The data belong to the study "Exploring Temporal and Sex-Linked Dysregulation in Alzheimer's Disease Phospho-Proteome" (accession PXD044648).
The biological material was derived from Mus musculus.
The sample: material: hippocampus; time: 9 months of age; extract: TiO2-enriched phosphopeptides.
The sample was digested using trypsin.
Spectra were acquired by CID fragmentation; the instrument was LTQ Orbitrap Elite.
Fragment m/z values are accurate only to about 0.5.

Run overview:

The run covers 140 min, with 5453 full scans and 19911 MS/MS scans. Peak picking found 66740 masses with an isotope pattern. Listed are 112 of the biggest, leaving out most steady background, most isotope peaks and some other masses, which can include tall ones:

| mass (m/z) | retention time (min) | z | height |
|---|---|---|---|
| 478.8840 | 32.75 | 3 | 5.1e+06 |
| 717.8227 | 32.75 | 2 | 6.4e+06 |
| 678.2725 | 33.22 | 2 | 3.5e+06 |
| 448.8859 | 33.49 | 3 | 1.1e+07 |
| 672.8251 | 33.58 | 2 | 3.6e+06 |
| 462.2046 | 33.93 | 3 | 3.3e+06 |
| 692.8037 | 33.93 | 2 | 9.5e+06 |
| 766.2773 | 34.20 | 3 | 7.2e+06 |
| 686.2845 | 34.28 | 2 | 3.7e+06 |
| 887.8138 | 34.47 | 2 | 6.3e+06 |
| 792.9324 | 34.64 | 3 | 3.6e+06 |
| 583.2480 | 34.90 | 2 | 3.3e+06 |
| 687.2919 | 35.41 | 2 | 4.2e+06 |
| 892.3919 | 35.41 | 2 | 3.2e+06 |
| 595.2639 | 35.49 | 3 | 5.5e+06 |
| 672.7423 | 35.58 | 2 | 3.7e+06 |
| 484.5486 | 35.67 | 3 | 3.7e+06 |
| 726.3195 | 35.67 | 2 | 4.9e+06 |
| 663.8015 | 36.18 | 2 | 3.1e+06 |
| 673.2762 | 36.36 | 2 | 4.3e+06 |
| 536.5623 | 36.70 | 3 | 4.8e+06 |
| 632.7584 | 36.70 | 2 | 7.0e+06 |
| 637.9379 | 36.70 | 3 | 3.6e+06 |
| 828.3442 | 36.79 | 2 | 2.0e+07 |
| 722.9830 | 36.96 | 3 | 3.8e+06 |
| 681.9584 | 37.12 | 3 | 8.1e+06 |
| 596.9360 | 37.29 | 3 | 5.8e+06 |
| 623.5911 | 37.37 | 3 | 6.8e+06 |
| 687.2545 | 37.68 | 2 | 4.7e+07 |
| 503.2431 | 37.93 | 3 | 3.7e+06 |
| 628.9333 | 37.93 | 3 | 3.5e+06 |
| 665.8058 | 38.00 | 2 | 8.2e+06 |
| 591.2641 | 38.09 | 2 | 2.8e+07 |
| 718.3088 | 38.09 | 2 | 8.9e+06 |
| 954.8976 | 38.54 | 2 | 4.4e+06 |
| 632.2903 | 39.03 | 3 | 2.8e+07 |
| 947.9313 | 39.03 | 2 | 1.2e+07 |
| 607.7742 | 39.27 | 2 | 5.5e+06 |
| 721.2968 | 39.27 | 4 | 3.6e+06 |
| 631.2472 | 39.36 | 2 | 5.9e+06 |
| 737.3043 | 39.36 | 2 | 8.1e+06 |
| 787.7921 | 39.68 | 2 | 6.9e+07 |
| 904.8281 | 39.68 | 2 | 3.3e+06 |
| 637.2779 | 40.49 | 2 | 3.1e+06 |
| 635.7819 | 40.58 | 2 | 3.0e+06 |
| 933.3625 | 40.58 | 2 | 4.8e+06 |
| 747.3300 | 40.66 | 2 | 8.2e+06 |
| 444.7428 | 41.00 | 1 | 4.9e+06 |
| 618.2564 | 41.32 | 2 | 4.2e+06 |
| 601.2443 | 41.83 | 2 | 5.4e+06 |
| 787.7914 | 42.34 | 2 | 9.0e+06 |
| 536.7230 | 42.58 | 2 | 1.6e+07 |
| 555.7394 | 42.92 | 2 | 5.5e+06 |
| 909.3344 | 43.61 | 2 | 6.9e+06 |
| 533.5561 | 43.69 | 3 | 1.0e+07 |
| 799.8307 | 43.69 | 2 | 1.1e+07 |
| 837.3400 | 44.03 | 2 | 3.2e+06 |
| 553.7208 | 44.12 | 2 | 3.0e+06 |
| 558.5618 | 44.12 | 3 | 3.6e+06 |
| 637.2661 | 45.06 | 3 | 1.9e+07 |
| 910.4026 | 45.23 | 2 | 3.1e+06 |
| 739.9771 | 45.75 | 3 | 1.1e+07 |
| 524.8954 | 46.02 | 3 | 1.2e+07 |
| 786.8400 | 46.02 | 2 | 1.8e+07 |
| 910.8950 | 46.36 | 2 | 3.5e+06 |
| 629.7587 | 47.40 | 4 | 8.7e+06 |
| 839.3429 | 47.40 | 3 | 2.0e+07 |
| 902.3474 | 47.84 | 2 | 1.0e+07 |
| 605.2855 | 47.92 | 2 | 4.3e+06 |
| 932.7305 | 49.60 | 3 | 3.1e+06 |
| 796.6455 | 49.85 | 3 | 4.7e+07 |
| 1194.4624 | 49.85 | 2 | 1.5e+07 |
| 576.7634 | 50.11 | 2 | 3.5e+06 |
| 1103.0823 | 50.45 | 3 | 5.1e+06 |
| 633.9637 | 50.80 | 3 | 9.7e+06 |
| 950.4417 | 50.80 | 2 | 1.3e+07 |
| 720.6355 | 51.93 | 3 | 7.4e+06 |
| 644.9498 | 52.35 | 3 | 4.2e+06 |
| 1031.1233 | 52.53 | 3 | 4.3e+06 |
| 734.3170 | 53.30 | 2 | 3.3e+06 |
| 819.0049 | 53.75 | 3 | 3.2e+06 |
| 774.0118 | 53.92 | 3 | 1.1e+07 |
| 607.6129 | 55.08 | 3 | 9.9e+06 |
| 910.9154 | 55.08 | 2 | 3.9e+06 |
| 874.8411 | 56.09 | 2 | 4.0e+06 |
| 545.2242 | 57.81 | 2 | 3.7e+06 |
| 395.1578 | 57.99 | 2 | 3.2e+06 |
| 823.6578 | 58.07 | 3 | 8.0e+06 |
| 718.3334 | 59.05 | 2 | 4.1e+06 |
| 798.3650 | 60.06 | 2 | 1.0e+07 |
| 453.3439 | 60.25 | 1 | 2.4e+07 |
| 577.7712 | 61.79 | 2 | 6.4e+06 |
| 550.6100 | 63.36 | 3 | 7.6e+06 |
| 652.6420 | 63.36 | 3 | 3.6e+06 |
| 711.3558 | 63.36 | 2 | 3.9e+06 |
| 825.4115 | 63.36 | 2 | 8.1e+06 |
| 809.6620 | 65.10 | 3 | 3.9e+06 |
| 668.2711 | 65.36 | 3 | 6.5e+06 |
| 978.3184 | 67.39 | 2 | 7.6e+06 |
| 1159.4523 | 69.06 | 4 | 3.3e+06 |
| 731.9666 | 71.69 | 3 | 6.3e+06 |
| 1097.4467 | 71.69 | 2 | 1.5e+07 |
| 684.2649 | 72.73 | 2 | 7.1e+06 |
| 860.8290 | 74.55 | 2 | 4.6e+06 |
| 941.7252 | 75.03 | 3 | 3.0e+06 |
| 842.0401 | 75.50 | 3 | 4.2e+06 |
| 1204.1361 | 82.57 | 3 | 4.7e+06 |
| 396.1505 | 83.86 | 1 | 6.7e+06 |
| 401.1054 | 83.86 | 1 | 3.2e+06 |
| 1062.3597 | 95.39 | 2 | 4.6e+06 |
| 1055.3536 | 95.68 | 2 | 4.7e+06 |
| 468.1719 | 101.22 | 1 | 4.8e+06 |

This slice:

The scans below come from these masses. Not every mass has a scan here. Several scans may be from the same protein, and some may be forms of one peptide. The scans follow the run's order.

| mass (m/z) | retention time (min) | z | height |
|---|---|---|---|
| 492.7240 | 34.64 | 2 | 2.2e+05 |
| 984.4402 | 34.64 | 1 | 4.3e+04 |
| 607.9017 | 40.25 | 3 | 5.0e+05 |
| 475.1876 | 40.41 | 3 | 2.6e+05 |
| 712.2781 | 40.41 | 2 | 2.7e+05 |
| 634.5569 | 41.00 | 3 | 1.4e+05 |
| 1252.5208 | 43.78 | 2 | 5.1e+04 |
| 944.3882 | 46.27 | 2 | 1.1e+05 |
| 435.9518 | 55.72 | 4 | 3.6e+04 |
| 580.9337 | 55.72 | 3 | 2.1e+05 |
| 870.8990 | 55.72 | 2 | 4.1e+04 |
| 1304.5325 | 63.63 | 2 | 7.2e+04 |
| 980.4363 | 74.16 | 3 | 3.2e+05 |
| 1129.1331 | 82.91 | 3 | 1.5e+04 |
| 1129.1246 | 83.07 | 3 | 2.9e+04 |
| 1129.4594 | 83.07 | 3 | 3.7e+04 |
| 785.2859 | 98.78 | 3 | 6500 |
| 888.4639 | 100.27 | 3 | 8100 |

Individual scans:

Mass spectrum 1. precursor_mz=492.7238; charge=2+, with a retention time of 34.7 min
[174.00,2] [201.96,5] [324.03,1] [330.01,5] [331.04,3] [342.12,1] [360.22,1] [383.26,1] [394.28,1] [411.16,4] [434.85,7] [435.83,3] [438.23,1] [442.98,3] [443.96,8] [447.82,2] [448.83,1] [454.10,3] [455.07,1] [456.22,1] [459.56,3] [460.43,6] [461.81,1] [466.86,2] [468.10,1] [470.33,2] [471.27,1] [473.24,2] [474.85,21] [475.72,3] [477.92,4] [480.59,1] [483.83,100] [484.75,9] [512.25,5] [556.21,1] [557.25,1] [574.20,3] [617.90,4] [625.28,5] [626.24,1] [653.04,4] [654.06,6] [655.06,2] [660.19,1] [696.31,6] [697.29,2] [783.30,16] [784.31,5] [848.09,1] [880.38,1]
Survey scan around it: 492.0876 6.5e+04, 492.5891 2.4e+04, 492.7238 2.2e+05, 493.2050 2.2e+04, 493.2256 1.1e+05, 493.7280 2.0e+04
Suggested sequence: NSSAITS(ph)PK
Confidence: high, 99%
Other candidates: n/a
Ion assignments: b2+ 201.96, y3+ 411.16, parent-H3PO4++ 443.96, b5+ 473.24, parent-H2O++ 483.83, y4+ 512.25, b6+ 574.20, y5+ 625.28, y5+ iso1 626.24, y6+ 696.31, y6+ iso1 697.29, y7+ 783.30, y7+ iso1 784.31

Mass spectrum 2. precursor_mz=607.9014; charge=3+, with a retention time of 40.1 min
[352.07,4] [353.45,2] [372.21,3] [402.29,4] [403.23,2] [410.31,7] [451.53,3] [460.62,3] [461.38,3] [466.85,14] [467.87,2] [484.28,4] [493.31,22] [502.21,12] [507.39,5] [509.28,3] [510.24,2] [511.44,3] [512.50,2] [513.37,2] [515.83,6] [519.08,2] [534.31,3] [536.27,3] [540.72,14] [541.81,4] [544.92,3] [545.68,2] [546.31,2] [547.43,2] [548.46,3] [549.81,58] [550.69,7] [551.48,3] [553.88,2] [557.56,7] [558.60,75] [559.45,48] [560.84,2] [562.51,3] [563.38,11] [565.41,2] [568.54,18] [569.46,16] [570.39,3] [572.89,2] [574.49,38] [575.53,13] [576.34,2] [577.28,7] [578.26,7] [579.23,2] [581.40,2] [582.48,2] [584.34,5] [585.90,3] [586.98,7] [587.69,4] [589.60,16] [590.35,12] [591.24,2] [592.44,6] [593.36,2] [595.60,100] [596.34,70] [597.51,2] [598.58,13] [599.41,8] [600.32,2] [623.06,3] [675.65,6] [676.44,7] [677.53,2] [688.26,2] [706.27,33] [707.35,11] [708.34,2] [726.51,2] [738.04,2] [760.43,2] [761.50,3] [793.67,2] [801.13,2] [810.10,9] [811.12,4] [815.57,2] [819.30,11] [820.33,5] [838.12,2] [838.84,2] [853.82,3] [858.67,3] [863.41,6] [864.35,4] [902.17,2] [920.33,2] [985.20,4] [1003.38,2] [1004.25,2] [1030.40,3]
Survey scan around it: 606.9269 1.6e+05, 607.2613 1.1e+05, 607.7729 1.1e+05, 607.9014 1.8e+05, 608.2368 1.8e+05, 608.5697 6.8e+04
Suggested sequence: ESS(ph)DSTNTTIEDEDAK
Confidence: very low, 35%
Other candidates: ES(ph)SDSTNTTIEDEDAK - very low, 30%; ESSDS(ph)TNTTIEDEDAK - very low, 20%
Ion assignments under the best match: b9-H2O++ 493.31, b9++ or y9-H2O++ 502.21, b10-H2O++ 549.81, b10++ 558.60, y10++ 568.54, b11-H3PO4++ 574.49, y5+ 577.28, y6+ 706.27, y6+ iso1 707.35, y7+ 819.30, y7+ iso1 820.33, y8+ 920.33

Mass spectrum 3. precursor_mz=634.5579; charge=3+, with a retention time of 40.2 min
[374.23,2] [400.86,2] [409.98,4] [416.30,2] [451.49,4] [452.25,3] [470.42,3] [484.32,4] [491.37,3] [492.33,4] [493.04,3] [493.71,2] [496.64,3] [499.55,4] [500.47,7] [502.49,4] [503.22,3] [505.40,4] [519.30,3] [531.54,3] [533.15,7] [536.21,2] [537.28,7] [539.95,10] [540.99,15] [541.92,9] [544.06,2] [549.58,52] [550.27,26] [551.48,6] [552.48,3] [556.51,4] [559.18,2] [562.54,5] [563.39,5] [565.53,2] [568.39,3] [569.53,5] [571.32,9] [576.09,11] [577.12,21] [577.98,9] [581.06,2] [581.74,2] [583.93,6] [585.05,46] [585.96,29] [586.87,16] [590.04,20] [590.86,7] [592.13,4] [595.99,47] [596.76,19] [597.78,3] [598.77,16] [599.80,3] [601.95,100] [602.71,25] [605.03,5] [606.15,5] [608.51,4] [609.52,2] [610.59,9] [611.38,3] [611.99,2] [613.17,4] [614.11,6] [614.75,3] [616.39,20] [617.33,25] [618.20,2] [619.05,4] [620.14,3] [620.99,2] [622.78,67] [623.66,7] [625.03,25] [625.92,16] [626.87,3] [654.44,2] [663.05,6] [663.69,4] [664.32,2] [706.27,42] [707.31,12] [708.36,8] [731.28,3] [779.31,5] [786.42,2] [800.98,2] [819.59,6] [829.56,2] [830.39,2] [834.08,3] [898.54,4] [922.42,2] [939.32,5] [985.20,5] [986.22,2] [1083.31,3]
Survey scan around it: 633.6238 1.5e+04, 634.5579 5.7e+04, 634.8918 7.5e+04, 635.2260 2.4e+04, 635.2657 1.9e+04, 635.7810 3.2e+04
Suggested sequence: ESS(ph)DSTNTT(ph)IEDEDAK
Confidence: very low, 15%
Other candidates: ES(ph)SDSTNTT(ph)IEDEDAK - very low, 15%; ESS(ph)DSTNT(ph)TIEDEDAK - very low, 15%; ES(ph)SDSTNT(ph)TIEDEDAK - very low, 15%; anything else - low, 40%
Ion assignments under the best match: b10-H3PO4++ 549.58, y5+ 577.12, y5+ iso1 577.98, b10++ 598.77, parent-H3PO4+++ 601.95, y6+ 706.27, y6+ iso1 707.31, b9-H3PO4+ 985.20, b9-H3PO4+ iso1 986.22

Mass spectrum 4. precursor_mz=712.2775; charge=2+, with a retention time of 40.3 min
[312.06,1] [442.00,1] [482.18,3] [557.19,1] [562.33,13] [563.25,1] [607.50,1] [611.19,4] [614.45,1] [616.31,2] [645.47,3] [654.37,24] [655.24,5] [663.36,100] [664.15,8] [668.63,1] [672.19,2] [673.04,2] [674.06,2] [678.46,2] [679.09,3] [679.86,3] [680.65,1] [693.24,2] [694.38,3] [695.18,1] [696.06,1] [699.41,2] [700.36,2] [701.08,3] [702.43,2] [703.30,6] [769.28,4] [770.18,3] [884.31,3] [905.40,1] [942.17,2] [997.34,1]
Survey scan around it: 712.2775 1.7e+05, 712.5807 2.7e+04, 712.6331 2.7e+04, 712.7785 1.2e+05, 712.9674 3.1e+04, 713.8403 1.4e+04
Suggested sequence: SDGS(ph)LDDGDGIHR
Confidence: high, 99%
Other candidates: n/a
Ion assignments: y4+ 482.18, b6-H3PO4+ 557.19, y11-H3PO4++ 562.33, y11++ 611.19, y6+ 654.37, parent-H3PO4++ 663.36, b7-H3PO4+ 672.19, parent-H2O++ 703.30, y7+ 769.28, b7+ 770.18, y8+ 884.31, b9+ 942.17

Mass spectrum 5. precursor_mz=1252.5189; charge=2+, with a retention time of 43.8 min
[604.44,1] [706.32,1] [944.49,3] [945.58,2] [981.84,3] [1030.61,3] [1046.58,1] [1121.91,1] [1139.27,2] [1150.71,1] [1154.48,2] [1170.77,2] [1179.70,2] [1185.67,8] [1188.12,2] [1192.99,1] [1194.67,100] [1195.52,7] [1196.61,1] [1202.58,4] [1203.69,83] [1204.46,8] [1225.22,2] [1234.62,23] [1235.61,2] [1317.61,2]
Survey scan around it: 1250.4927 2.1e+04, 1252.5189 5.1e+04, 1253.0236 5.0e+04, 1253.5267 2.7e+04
Suggested sequence: EGEEPTVYS(ph)DDEEPKDETARK
Confidence: low, 50%
Other candidates: EGEEPT(ph)VYSDDEEPKDETARK - very low, 30%; EGEEPTVY(ph)SDDEEPKDETARK - very low, 10%
Ion assignments under the best match: y8+ 944.49, y17++ 1030.61, y10-NH3+ 1185.67, y10+ 1202.58, parent-H3PO4++ 1203.69, y11+ 1317.61

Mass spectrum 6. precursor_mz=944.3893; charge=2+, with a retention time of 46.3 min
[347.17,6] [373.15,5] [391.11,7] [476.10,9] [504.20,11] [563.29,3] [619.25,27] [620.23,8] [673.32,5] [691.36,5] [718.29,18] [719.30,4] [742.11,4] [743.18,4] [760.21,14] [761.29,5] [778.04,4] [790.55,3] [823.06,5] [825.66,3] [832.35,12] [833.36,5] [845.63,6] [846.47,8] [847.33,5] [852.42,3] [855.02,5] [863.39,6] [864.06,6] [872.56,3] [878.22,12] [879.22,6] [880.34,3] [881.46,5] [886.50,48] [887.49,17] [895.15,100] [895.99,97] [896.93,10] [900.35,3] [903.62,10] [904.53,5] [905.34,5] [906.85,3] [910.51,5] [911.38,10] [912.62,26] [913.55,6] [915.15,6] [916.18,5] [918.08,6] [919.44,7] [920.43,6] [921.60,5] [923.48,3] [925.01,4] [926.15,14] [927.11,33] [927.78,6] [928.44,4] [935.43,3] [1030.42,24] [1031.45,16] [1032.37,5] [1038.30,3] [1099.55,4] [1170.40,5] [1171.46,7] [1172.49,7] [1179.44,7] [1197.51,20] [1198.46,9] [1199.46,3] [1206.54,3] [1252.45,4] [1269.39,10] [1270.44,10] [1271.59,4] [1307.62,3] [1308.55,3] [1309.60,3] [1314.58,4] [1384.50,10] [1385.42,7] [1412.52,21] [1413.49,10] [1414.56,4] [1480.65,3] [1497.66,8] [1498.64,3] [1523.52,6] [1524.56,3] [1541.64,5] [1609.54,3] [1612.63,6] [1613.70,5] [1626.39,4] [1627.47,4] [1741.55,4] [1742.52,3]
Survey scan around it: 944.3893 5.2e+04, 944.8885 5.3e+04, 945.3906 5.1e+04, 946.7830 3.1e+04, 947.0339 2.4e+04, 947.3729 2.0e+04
Suggested sequence: M(ox)QAESQS(ph)PTNVDLEDK
Confidence: high, 98%
Other candidates: n/a
Ion assignments: b3+ 347.17, y3-H2O+ 373.15, y3+ 391.11, b4+ 476.10, y4+ 504.20, b5+ 563.29, y5+ 619.25, y5+ iso1 620.23, b6-H2O+ 673.32, b6+ 691.36, y6+ 718.29, y6+ iso1 719.30, b7-H3PO4+ 760.21, b7-H3PO4+ iso1 761.29, y7+ 832.35, y7+ iso1 833.36, parent-H3PO4++ 895.15, y9+ 1030.42, y9+ iso1 1031.45, b9-H2O+ 1038.30, y10-H3PO4+ 1099.55, b10+ 1170.40, b11-H3PO4+ 1171.46, y10-H2O+ 1179.44, y10+ 1197.51, y10+ iso1 1198.46, b11-NH3+ 1252.45, b11+ 1269.39, b11+ iso1 1270.44, y11-NH3+ 1308.55, y11-NH3+ iso1 1309.60, y12-H3PO4+ 1314.58, b12+ 1384.50, b12+ iso1 1385.42, y12+ 1412.52, y12+ iso1 1413.49, b13+ 1497.66, b13+ iso1 1498.64, y13-H2O+ 1523.52, y13+ 1541.64, b14-NH3+ 1609.54, y14+ 1612.63, y14+ iso1 1613.70, b15+ 1741.55, b15+ iso1 1742.52

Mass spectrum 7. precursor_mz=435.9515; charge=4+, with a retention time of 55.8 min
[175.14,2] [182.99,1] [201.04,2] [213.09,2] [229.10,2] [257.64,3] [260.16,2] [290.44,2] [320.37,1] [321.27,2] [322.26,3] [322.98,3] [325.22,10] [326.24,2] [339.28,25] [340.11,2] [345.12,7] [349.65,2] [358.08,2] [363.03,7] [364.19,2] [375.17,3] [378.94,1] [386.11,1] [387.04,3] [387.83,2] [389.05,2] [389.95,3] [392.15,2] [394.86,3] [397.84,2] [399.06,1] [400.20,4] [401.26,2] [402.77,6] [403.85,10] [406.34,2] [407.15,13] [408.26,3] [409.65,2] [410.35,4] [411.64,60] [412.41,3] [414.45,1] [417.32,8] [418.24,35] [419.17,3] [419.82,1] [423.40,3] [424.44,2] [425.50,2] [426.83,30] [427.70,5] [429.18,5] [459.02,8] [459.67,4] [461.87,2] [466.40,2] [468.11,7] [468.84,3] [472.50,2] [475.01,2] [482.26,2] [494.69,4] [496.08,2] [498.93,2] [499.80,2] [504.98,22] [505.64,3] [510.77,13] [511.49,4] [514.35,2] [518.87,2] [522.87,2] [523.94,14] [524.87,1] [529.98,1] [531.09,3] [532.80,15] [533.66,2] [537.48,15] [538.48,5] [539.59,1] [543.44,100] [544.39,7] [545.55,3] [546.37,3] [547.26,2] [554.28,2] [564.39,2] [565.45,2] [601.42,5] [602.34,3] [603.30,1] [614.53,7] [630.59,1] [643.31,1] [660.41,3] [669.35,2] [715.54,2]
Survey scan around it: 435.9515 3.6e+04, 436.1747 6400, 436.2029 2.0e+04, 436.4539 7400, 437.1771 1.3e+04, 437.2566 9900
Suggested sequence: LDREYEEEIHS(ph)LK
Confidence: high, 99%
Other candidates: n/a
Ion assignments: b5++ or y5++ 339.28, y6++ or b6++ 403.85, parent-H3PO4++++ 411.64, y11+++ 504.98, y12-H3PO4+++ 510.77, b8-H2O++ or y8-H2O++ 523.94, y8++ or b8++ 532.80, y12-H2O+++ 537.48, y12+++ 543.44, y4+ 564.39

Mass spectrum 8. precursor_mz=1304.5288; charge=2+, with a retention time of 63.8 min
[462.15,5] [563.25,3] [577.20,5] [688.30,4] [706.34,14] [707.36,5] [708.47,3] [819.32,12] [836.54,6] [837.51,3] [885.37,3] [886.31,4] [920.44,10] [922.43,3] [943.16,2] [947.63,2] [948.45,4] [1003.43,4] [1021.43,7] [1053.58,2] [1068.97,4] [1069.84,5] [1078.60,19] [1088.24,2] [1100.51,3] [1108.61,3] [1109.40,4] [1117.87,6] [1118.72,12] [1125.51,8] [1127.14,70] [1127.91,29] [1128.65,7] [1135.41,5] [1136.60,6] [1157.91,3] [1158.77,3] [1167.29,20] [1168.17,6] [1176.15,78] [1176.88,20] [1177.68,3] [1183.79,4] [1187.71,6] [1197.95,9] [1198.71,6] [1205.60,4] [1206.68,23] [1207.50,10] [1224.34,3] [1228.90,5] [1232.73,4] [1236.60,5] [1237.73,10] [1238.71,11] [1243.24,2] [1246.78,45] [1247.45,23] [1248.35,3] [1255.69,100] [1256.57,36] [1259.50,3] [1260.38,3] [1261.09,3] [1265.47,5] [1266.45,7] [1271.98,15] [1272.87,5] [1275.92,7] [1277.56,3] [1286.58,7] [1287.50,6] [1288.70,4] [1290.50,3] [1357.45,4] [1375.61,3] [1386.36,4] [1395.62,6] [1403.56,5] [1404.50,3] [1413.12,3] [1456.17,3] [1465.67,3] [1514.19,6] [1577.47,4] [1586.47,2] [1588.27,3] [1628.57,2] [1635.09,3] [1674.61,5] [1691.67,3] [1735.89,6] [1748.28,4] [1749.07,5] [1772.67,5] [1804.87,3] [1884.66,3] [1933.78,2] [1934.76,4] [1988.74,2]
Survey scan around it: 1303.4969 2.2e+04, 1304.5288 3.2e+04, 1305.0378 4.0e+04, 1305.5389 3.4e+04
Suggested sequence: GSLPPAALES(ph)SDS(ph)TNTTIEDEDAK
Confidence: low, 55%
Other candidates: GSLPPAALESS(ph)DS(ph)TNTTIEDEDAK - very low, 25%; GSLPPAALES(ph)SDST(ph)NTTIEDEDAK - very low, 10%
Ion assignments under the best match: y4+ 462.15, y5+ 577.20, y6-H2O+ 688.30, y6+ 706.34, y7+ 819.32, b9+ 836.54, b9+ iso1 837.51, y8+ 920.44, y9+ 1021.43, y20-H3PO4++ 1078.60, y20-H2O++ or y10-NH3+ 1118.72, y21-H3PO4++ 1127.14, y10+ 1135.41, y21-H2O++ 1167.29, y21++ 1176.15, b12+ 1205.60, y11+ 1236.60, parent-H3PO4++ 1255.69, b14-H3PO4+ 1375.61, y12+ 1403.56, y12+ iso1 1404.50, y15-H3PO4+ 1674.61, b17-H3PO4+ 1691.67, b18-H3PO4+ 1804.87, b19-H3PO4+ 1933.78

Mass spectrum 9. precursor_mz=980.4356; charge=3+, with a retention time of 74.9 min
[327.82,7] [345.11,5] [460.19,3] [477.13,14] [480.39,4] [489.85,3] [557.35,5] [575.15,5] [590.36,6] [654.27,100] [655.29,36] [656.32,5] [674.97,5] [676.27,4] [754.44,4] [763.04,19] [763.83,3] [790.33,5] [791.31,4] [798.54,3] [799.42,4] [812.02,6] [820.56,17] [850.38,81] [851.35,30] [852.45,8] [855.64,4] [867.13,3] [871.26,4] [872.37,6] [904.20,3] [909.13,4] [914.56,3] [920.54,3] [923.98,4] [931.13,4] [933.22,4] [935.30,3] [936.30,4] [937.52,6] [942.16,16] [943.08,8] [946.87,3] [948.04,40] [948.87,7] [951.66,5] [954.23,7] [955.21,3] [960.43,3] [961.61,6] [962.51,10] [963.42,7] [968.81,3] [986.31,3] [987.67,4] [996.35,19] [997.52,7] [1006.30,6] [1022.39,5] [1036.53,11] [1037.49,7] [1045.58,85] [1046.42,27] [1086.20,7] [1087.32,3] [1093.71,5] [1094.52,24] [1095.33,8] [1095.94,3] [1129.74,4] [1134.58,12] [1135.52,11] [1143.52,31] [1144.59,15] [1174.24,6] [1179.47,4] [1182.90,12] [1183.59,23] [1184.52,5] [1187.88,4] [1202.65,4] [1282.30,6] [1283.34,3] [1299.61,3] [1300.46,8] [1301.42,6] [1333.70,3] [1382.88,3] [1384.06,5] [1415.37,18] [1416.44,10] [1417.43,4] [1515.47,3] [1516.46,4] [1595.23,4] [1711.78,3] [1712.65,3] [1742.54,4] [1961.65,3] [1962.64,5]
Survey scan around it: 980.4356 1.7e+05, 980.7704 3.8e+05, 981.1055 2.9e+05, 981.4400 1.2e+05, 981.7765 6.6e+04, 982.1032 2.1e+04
Suggested sequence: TYET(ph)PPPS(ph)PGLDPTFSNQPVPPDAVR
Confidence: low, 60%
Other candidates: T(ph)YETPPPS(ph)PGLDPTFSNQPVPPDAVR - very low, 25%; TY(ph)ETPPPS(ph)PGLDPTFSNQPVPPDAVR - very low, 10%
Ion assignments under the best match: y3+ 345.11, y4+ 460.19, b4-H3PO4+ 477.13, y5+ 557.35, b4+ 575.15, y6+ 654.27, y6+ iso1 655.29, y14++ 763.04, y15++ 820.56, y8+ 850.38, y8+ iso1 851.35, b8-H3PO4+ 935.30, parent-H3PO4+++ 948.04, y9-H2O+ 960.43, b18-H3PO4++ 996.35, b18-H2O++ 1036.53, b18++ 1045.58, y21++ or b20-H2O++ 1134.58, b20++ 1143.52, y11+ 1179.47, y22++ or b21-H2O++ 1182.90, b11+ 1300.46, b11+ iso1 1301.42, b12+ 1415.37, b12+ iso1 1416.44, b14-H3PO4+ 1515.47, b17+ 1961.65, b17+ iso1 1962.64

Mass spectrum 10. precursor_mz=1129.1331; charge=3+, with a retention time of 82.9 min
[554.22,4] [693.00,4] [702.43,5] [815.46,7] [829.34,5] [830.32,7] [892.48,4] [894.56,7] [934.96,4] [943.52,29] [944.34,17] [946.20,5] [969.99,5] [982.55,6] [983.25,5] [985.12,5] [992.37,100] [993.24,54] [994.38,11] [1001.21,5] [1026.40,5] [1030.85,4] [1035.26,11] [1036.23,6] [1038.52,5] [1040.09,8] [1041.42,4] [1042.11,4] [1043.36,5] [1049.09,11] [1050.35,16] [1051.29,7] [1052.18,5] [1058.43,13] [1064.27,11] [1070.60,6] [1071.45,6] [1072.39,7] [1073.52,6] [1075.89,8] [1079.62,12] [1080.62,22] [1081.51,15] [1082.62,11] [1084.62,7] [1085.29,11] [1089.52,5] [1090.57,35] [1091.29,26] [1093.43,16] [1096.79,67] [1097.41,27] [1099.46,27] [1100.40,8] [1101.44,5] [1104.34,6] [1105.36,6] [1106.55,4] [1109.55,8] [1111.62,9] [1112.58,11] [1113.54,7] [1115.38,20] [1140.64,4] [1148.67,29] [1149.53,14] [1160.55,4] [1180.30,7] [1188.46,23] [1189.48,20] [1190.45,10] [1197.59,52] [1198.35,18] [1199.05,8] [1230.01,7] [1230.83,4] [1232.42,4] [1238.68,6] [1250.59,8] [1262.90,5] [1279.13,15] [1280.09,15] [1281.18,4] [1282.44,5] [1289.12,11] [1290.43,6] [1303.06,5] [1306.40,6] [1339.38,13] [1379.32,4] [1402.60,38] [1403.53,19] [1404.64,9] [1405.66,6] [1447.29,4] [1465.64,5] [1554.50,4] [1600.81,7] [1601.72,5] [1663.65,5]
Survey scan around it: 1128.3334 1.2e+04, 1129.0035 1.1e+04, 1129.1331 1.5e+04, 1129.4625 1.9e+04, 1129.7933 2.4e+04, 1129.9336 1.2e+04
Suggested sequence: HFTEQWYPVTLPTGS(ph)GGSGGMGSGGGGGSGGGS(ph)GGK
Confidence: very low, 25%
Other candidates: HFTEQWYPVTLPTGS(ph)GGSGGMGSGGGGGS(ph)GGGSGGK - very low, 25%; HFTEQWYPVTLPTGS(ph)GGSGGMGS(ph)GGGGGSGGGSGGK - very low, 10%; HFTEQWYPVTLPT(ph)GSGGSGGMGSGGGGGSGGGS(ph)GGK - very low, 5%; anything else - very low, 35%
Ion assignments under the best match: b6+ 829.34, b16-H3PO4++ 892.48, y25-H3PO4++ or y24++ 943.52, b7+ or y25++ 992.37, y26-H2O++ 1040.09, y26++ 1049.09, y27-H3PO4++ 1050.35, y14+ 1058.43, b20++ 1070.60, b8-NH3+ 1072.39, b8-NH3+ iso1 1073.52, b8+ 1089.52, y27-H2O++ 1090.57, parent-H3PO4+++ 1096.79, y15-H2O+ 1097.41, y27++ 1099.46, y15+ 1115.38, y29-H3PO4++ or y28++ 1148.67, a9+ 1160.55, b9+ 1188.46, b9+ iso1 1189.48, y29++ 1197.59, y30-H3PO4++ 1230.01, y30++ 1279.13, b11+ 1402.60, b11+ iso1 1403.53, b13+ 1600.81, b13+ iso1 1601.72

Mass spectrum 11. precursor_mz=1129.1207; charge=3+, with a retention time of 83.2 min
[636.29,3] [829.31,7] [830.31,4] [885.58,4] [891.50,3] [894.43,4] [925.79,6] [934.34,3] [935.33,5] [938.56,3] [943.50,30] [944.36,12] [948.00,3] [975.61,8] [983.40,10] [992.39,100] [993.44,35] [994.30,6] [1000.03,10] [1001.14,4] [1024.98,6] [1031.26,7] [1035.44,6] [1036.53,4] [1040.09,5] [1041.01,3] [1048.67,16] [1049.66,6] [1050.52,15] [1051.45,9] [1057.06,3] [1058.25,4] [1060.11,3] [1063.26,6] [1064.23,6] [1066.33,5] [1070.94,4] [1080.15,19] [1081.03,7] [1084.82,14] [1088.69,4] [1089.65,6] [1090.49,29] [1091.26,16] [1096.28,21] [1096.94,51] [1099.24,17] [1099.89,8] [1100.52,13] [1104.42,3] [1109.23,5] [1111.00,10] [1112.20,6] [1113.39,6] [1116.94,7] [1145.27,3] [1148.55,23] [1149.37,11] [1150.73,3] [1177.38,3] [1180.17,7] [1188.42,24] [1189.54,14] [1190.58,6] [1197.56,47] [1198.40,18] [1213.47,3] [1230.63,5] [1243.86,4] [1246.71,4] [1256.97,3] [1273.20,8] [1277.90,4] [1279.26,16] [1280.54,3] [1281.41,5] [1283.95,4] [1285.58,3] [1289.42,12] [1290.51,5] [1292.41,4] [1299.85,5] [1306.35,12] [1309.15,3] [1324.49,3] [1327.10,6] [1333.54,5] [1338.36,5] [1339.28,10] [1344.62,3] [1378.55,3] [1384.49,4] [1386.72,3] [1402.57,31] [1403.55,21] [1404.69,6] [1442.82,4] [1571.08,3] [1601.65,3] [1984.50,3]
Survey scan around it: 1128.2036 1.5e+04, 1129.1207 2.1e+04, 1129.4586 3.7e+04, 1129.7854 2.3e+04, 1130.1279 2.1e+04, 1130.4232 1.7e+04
Suggested sequence: HFTEQWYPVTLPTGSGGSGGMGSGGGGGS(ph)GGGS(ph)GGK
Confidence: low, 45%
Other candidates: HFTEQWYPVTLPTGSGGSGGMGS(ph)GGGGGSGGGS(ph)GGK - very low, 10%; HFTEQWYPVTLPTGSGGSGGMGS(ph)GGGGGS(ph)GGGSGGK - very low, 5%; anything else - low, 40%
Ion assignments under the best match: y25-H3PO4++ or y24++ 943.50, y25-H2O++ 983.40, b7+ or y25++ 992.39, y26-H3PO4++ 1000.03, y26++ 1048.67, y27-H3PO4++ 1050.52, y27-H2O++ 1090.49, parent-H3PO4+++ 1096.94, y27++ 1099.24, y29-H3PO4++ or y28++ 1148.55, b9+ 1188.42, b9+ iso1 1189.54, y29++ 1197.56, y30++ 1279.26, b10+ 1289.42, b10+ iso1 1290.51, b11+ 1402.57, b11+ iso1 1403.55, b35-H3PO4++ 1571.08

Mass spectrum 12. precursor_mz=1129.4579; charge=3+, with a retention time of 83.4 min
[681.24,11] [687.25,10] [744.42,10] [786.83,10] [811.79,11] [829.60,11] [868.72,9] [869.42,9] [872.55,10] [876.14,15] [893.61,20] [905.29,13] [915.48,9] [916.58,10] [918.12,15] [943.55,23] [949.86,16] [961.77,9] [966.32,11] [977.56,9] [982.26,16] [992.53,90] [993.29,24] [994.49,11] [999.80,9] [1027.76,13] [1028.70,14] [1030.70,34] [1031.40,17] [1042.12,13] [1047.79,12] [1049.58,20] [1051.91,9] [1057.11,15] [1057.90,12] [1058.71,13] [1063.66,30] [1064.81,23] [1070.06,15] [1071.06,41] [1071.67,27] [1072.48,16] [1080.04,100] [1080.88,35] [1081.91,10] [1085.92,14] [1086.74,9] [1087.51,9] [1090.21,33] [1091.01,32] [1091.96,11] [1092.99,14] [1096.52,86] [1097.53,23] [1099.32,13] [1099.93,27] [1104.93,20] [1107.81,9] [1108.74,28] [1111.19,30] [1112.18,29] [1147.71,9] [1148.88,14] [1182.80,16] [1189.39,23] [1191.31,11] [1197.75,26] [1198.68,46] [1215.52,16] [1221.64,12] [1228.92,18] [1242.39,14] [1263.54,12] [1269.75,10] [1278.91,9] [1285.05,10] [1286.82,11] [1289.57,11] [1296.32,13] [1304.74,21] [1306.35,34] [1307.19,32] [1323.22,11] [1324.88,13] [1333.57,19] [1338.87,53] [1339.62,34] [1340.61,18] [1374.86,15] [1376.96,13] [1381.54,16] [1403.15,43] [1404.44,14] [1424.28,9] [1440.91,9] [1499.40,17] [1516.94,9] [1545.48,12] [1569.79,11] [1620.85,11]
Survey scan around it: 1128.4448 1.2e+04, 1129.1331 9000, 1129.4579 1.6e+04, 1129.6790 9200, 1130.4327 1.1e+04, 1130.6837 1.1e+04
Suggested sequence: HFTEQWYPVTLPT(ph)GSGGSGGMGS(ph)GGGGGSGGGSGGK with an M+1 precursor
Confidence: very low, 10%
Other candidates: HFTEQWYPVTLPTGSGGS(ph)GGMGS(ph)GGGGGSGGGSGGK with an M+1 precursor - very low, 10%; HFTEQWYPVTLPTGS(ph)GGSGGMGS(ph)GGGGGSGGGSGGK with an M+1 precursor - very low, 10%; HFTEQWYPVTLPT(ph)GSGGSGGMGSGGGGGSGGGS(ph)GGK with an M+1 precursor - very low, 5%; anything else - medium, 65%
Ion assignments under the best match: b14++ 869.42, y25++ or b7+ 992.53, b19++ 1042.12, parent-H3PO4+++ 1096.52, y27++ 1099.32, y29++ 1197.75, b10+ 1289.57, b26++ 1333.57

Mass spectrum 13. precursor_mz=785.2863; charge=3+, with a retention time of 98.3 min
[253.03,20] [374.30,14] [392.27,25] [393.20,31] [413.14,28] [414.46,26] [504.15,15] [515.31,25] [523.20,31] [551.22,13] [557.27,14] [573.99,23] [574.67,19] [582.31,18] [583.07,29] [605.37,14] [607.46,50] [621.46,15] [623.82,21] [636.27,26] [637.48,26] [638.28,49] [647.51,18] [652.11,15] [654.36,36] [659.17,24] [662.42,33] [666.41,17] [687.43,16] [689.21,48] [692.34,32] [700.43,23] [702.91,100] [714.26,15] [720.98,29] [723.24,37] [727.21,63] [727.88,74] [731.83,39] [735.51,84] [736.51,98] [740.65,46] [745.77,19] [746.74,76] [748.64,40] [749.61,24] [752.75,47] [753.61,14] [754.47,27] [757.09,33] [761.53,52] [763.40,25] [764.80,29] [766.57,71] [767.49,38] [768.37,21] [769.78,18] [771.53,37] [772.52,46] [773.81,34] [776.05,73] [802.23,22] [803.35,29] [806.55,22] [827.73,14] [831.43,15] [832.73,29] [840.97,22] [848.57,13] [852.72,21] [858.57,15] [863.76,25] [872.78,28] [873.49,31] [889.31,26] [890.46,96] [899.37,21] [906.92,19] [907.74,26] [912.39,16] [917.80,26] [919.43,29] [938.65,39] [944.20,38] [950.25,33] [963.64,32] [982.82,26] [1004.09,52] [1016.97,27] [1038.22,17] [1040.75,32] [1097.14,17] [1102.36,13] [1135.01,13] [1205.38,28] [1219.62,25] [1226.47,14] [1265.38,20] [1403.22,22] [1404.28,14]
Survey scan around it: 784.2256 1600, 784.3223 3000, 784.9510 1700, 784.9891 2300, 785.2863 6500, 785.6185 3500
Suggested sequence: DDDDIDLFGS(ph)DDEEESEEAK with an M+1 precursor
Confidence: low, 50%
Other candidates: anything else - low, 50%
Ion assignments: b6+ 689.21, y6+ 692.34, y12++ 702.91, parent-H3PO4+++ 752.75, b13++ 766.57, y13++ 776.05, b7+ 802.23, y7-H2O+ 803.35, b14++ 831.43, y14++ 832.73, y15++ or b16-H3PO4++ 890.46, y8+ 950.25, b17++ 1004.09

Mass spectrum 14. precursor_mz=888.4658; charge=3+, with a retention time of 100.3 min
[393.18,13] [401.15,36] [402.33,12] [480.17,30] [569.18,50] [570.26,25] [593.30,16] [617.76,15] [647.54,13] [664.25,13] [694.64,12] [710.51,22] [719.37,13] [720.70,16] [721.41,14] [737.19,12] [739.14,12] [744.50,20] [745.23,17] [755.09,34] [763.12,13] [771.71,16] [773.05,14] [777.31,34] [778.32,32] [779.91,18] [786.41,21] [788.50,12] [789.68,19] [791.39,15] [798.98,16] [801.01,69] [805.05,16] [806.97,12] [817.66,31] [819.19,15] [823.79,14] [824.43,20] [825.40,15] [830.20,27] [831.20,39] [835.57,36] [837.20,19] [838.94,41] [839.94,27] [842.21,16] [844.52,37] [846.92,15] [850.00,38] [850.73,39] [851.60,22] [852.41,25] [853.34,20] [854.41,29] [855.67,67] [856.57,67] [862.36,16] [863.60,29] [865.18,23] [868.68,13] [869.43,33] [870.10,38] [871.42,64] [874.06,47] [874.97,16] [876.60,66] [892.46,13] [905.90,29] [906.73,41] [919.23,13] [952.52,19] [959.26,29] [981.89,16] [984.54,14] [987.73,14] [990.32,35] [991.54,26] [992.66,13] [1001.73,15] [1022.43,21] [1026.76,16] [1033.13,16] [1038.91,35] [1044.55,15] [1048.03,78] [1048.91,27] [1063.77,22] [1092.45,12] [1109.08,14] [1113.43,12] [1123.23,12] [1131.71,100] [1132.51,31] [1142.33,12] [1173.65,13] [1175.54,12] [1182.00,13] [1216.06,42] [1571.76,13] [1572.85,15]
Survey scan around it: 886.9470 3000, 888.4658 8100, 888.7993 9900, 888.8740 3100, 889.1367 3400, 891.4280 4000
Suggested sequence: KPS(ph)PTQAAETPALDLPLPSVPAPATL with an M+1 precursor
Confidence: low, 60%
Other candidates: KPSPT(ph)QAAETPALDLPLPSVPAPATL with an M+1 precursor - very low, 5%; anything else - very low, 35%
Ion assignments under the best match: b3+ 393.18, y4+ 401.15, y4+ iso1 402.33, y6+ 569.18, y6+ iso1 570.26, b6+ 719.37, b14++ 744.50, y8+ 755.09, b15++ 801.01, y9+ 852.41, parent-H3PO4+++ 855.67, b17++ or b18-H3PO4++ 905.90, b9+ 990.32, y11-H2O+ 1044.55, b22++ 1131.71, y12+ 1175.54, b24++ 1216.06, y16+ 1571.76, y16+ iso1 1572.85

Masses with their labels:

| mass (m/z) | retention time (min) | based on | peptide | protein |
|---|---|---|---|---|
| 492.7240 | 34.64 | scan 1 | NSSAITS(ph)PK | Camk2b |
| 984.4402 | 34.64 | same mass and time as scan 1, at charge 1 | NSSAITS(ph)PK | Camk2b |
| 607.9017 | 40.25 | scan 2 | ESS(ph)DSTNTTIEDEDAK (site uncertain) | Camk2b |
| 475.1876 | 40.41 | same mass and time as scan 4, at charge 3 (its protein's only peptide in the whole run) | SDGS(ph)LDDGDGIHR | Serinc1 (rests on one peptide) |
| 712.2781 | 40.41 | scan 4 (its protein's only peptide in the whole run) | SDGS(ph)LDDGDGIHR | Serinc1 (rests on one peptide) |
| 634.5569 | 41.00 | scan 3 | ESS(ph)DSTNTT(ph)IEDEDAK (only a guess) | Camk2b, if the peptide is right |
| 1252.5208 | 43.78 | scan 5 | EGEEPTVYS(ph)DDEEPKDETARK (site uncertain) | Pgrmc1 |
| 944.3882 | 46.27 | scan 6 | M(ox)QAESQS(ph)PTNVDLEDK | Tnks1bp1 |
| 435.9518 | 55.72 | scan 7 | LDREYEEEIHS(ph)LK | a variant or close relative of Syngap1 |
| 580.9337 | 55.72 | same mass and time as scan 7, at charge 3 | LDREYEEEIHS(ph)LK | a variant or close relative of Syngap1 |
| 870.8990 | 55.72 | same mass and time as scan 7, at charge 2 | LDREYEEEIHS(ph)LK | a variant or close relative of Syngap1 |
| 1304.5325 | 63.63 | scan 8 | GSLPPAALES(ph)SDS(ph)TNTTIEDEDAK (site uncertain) | a variant or close relative of Camk2b |
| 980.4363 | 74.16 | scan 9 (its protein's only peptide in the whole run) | TYET(ph)PPPS(ph)PGLDPTFSNQPVPPDAVR (site uncertain) | Mpp2 (rests on one peptide) |
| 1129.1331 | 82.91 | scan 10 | HFTEQWYPVTLPTGS(ph)GGSGGMGSGGGGGSGGGS(ph)GGK (only a guess) | Syngap1, if the peptide is right |
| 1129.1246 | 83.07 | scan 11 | HFTEQWYPVTLPTGSGGSGGMGSGGGGGS(ph)GGGS(ph)GGK (only a guess) | Syngap1, if the peptide is right |
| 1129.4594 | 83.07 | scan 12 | HFTEQWYPVTLPT(ph)GSGGSGGMGS(ph)GGGGGSGGGSGGK with an M+1 precursor (only a guess) | Syngap1, if the peptide is right |
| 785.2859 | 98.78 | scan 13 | DDDDIDLFGS(ph)DDEEESEEAK with an M+1 precursor (uncertain) | Eef1b, if the peptide is right |
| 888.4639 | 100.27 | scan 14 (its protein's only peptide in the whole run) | KPS(ph)PTQAAETPALDLPLPSVPAPATL with an M+1 precursor (uncertain) | Nelfb, if the peptide is right (rests on one peptide) |

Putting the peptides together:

- Scans 1, 2 and 8: 3 peptides of Calcium/calmodulin-dependent protein kinase type II subunit beta (Camk2b, P28652) or of its close relatives. Scan 3 may belong here too.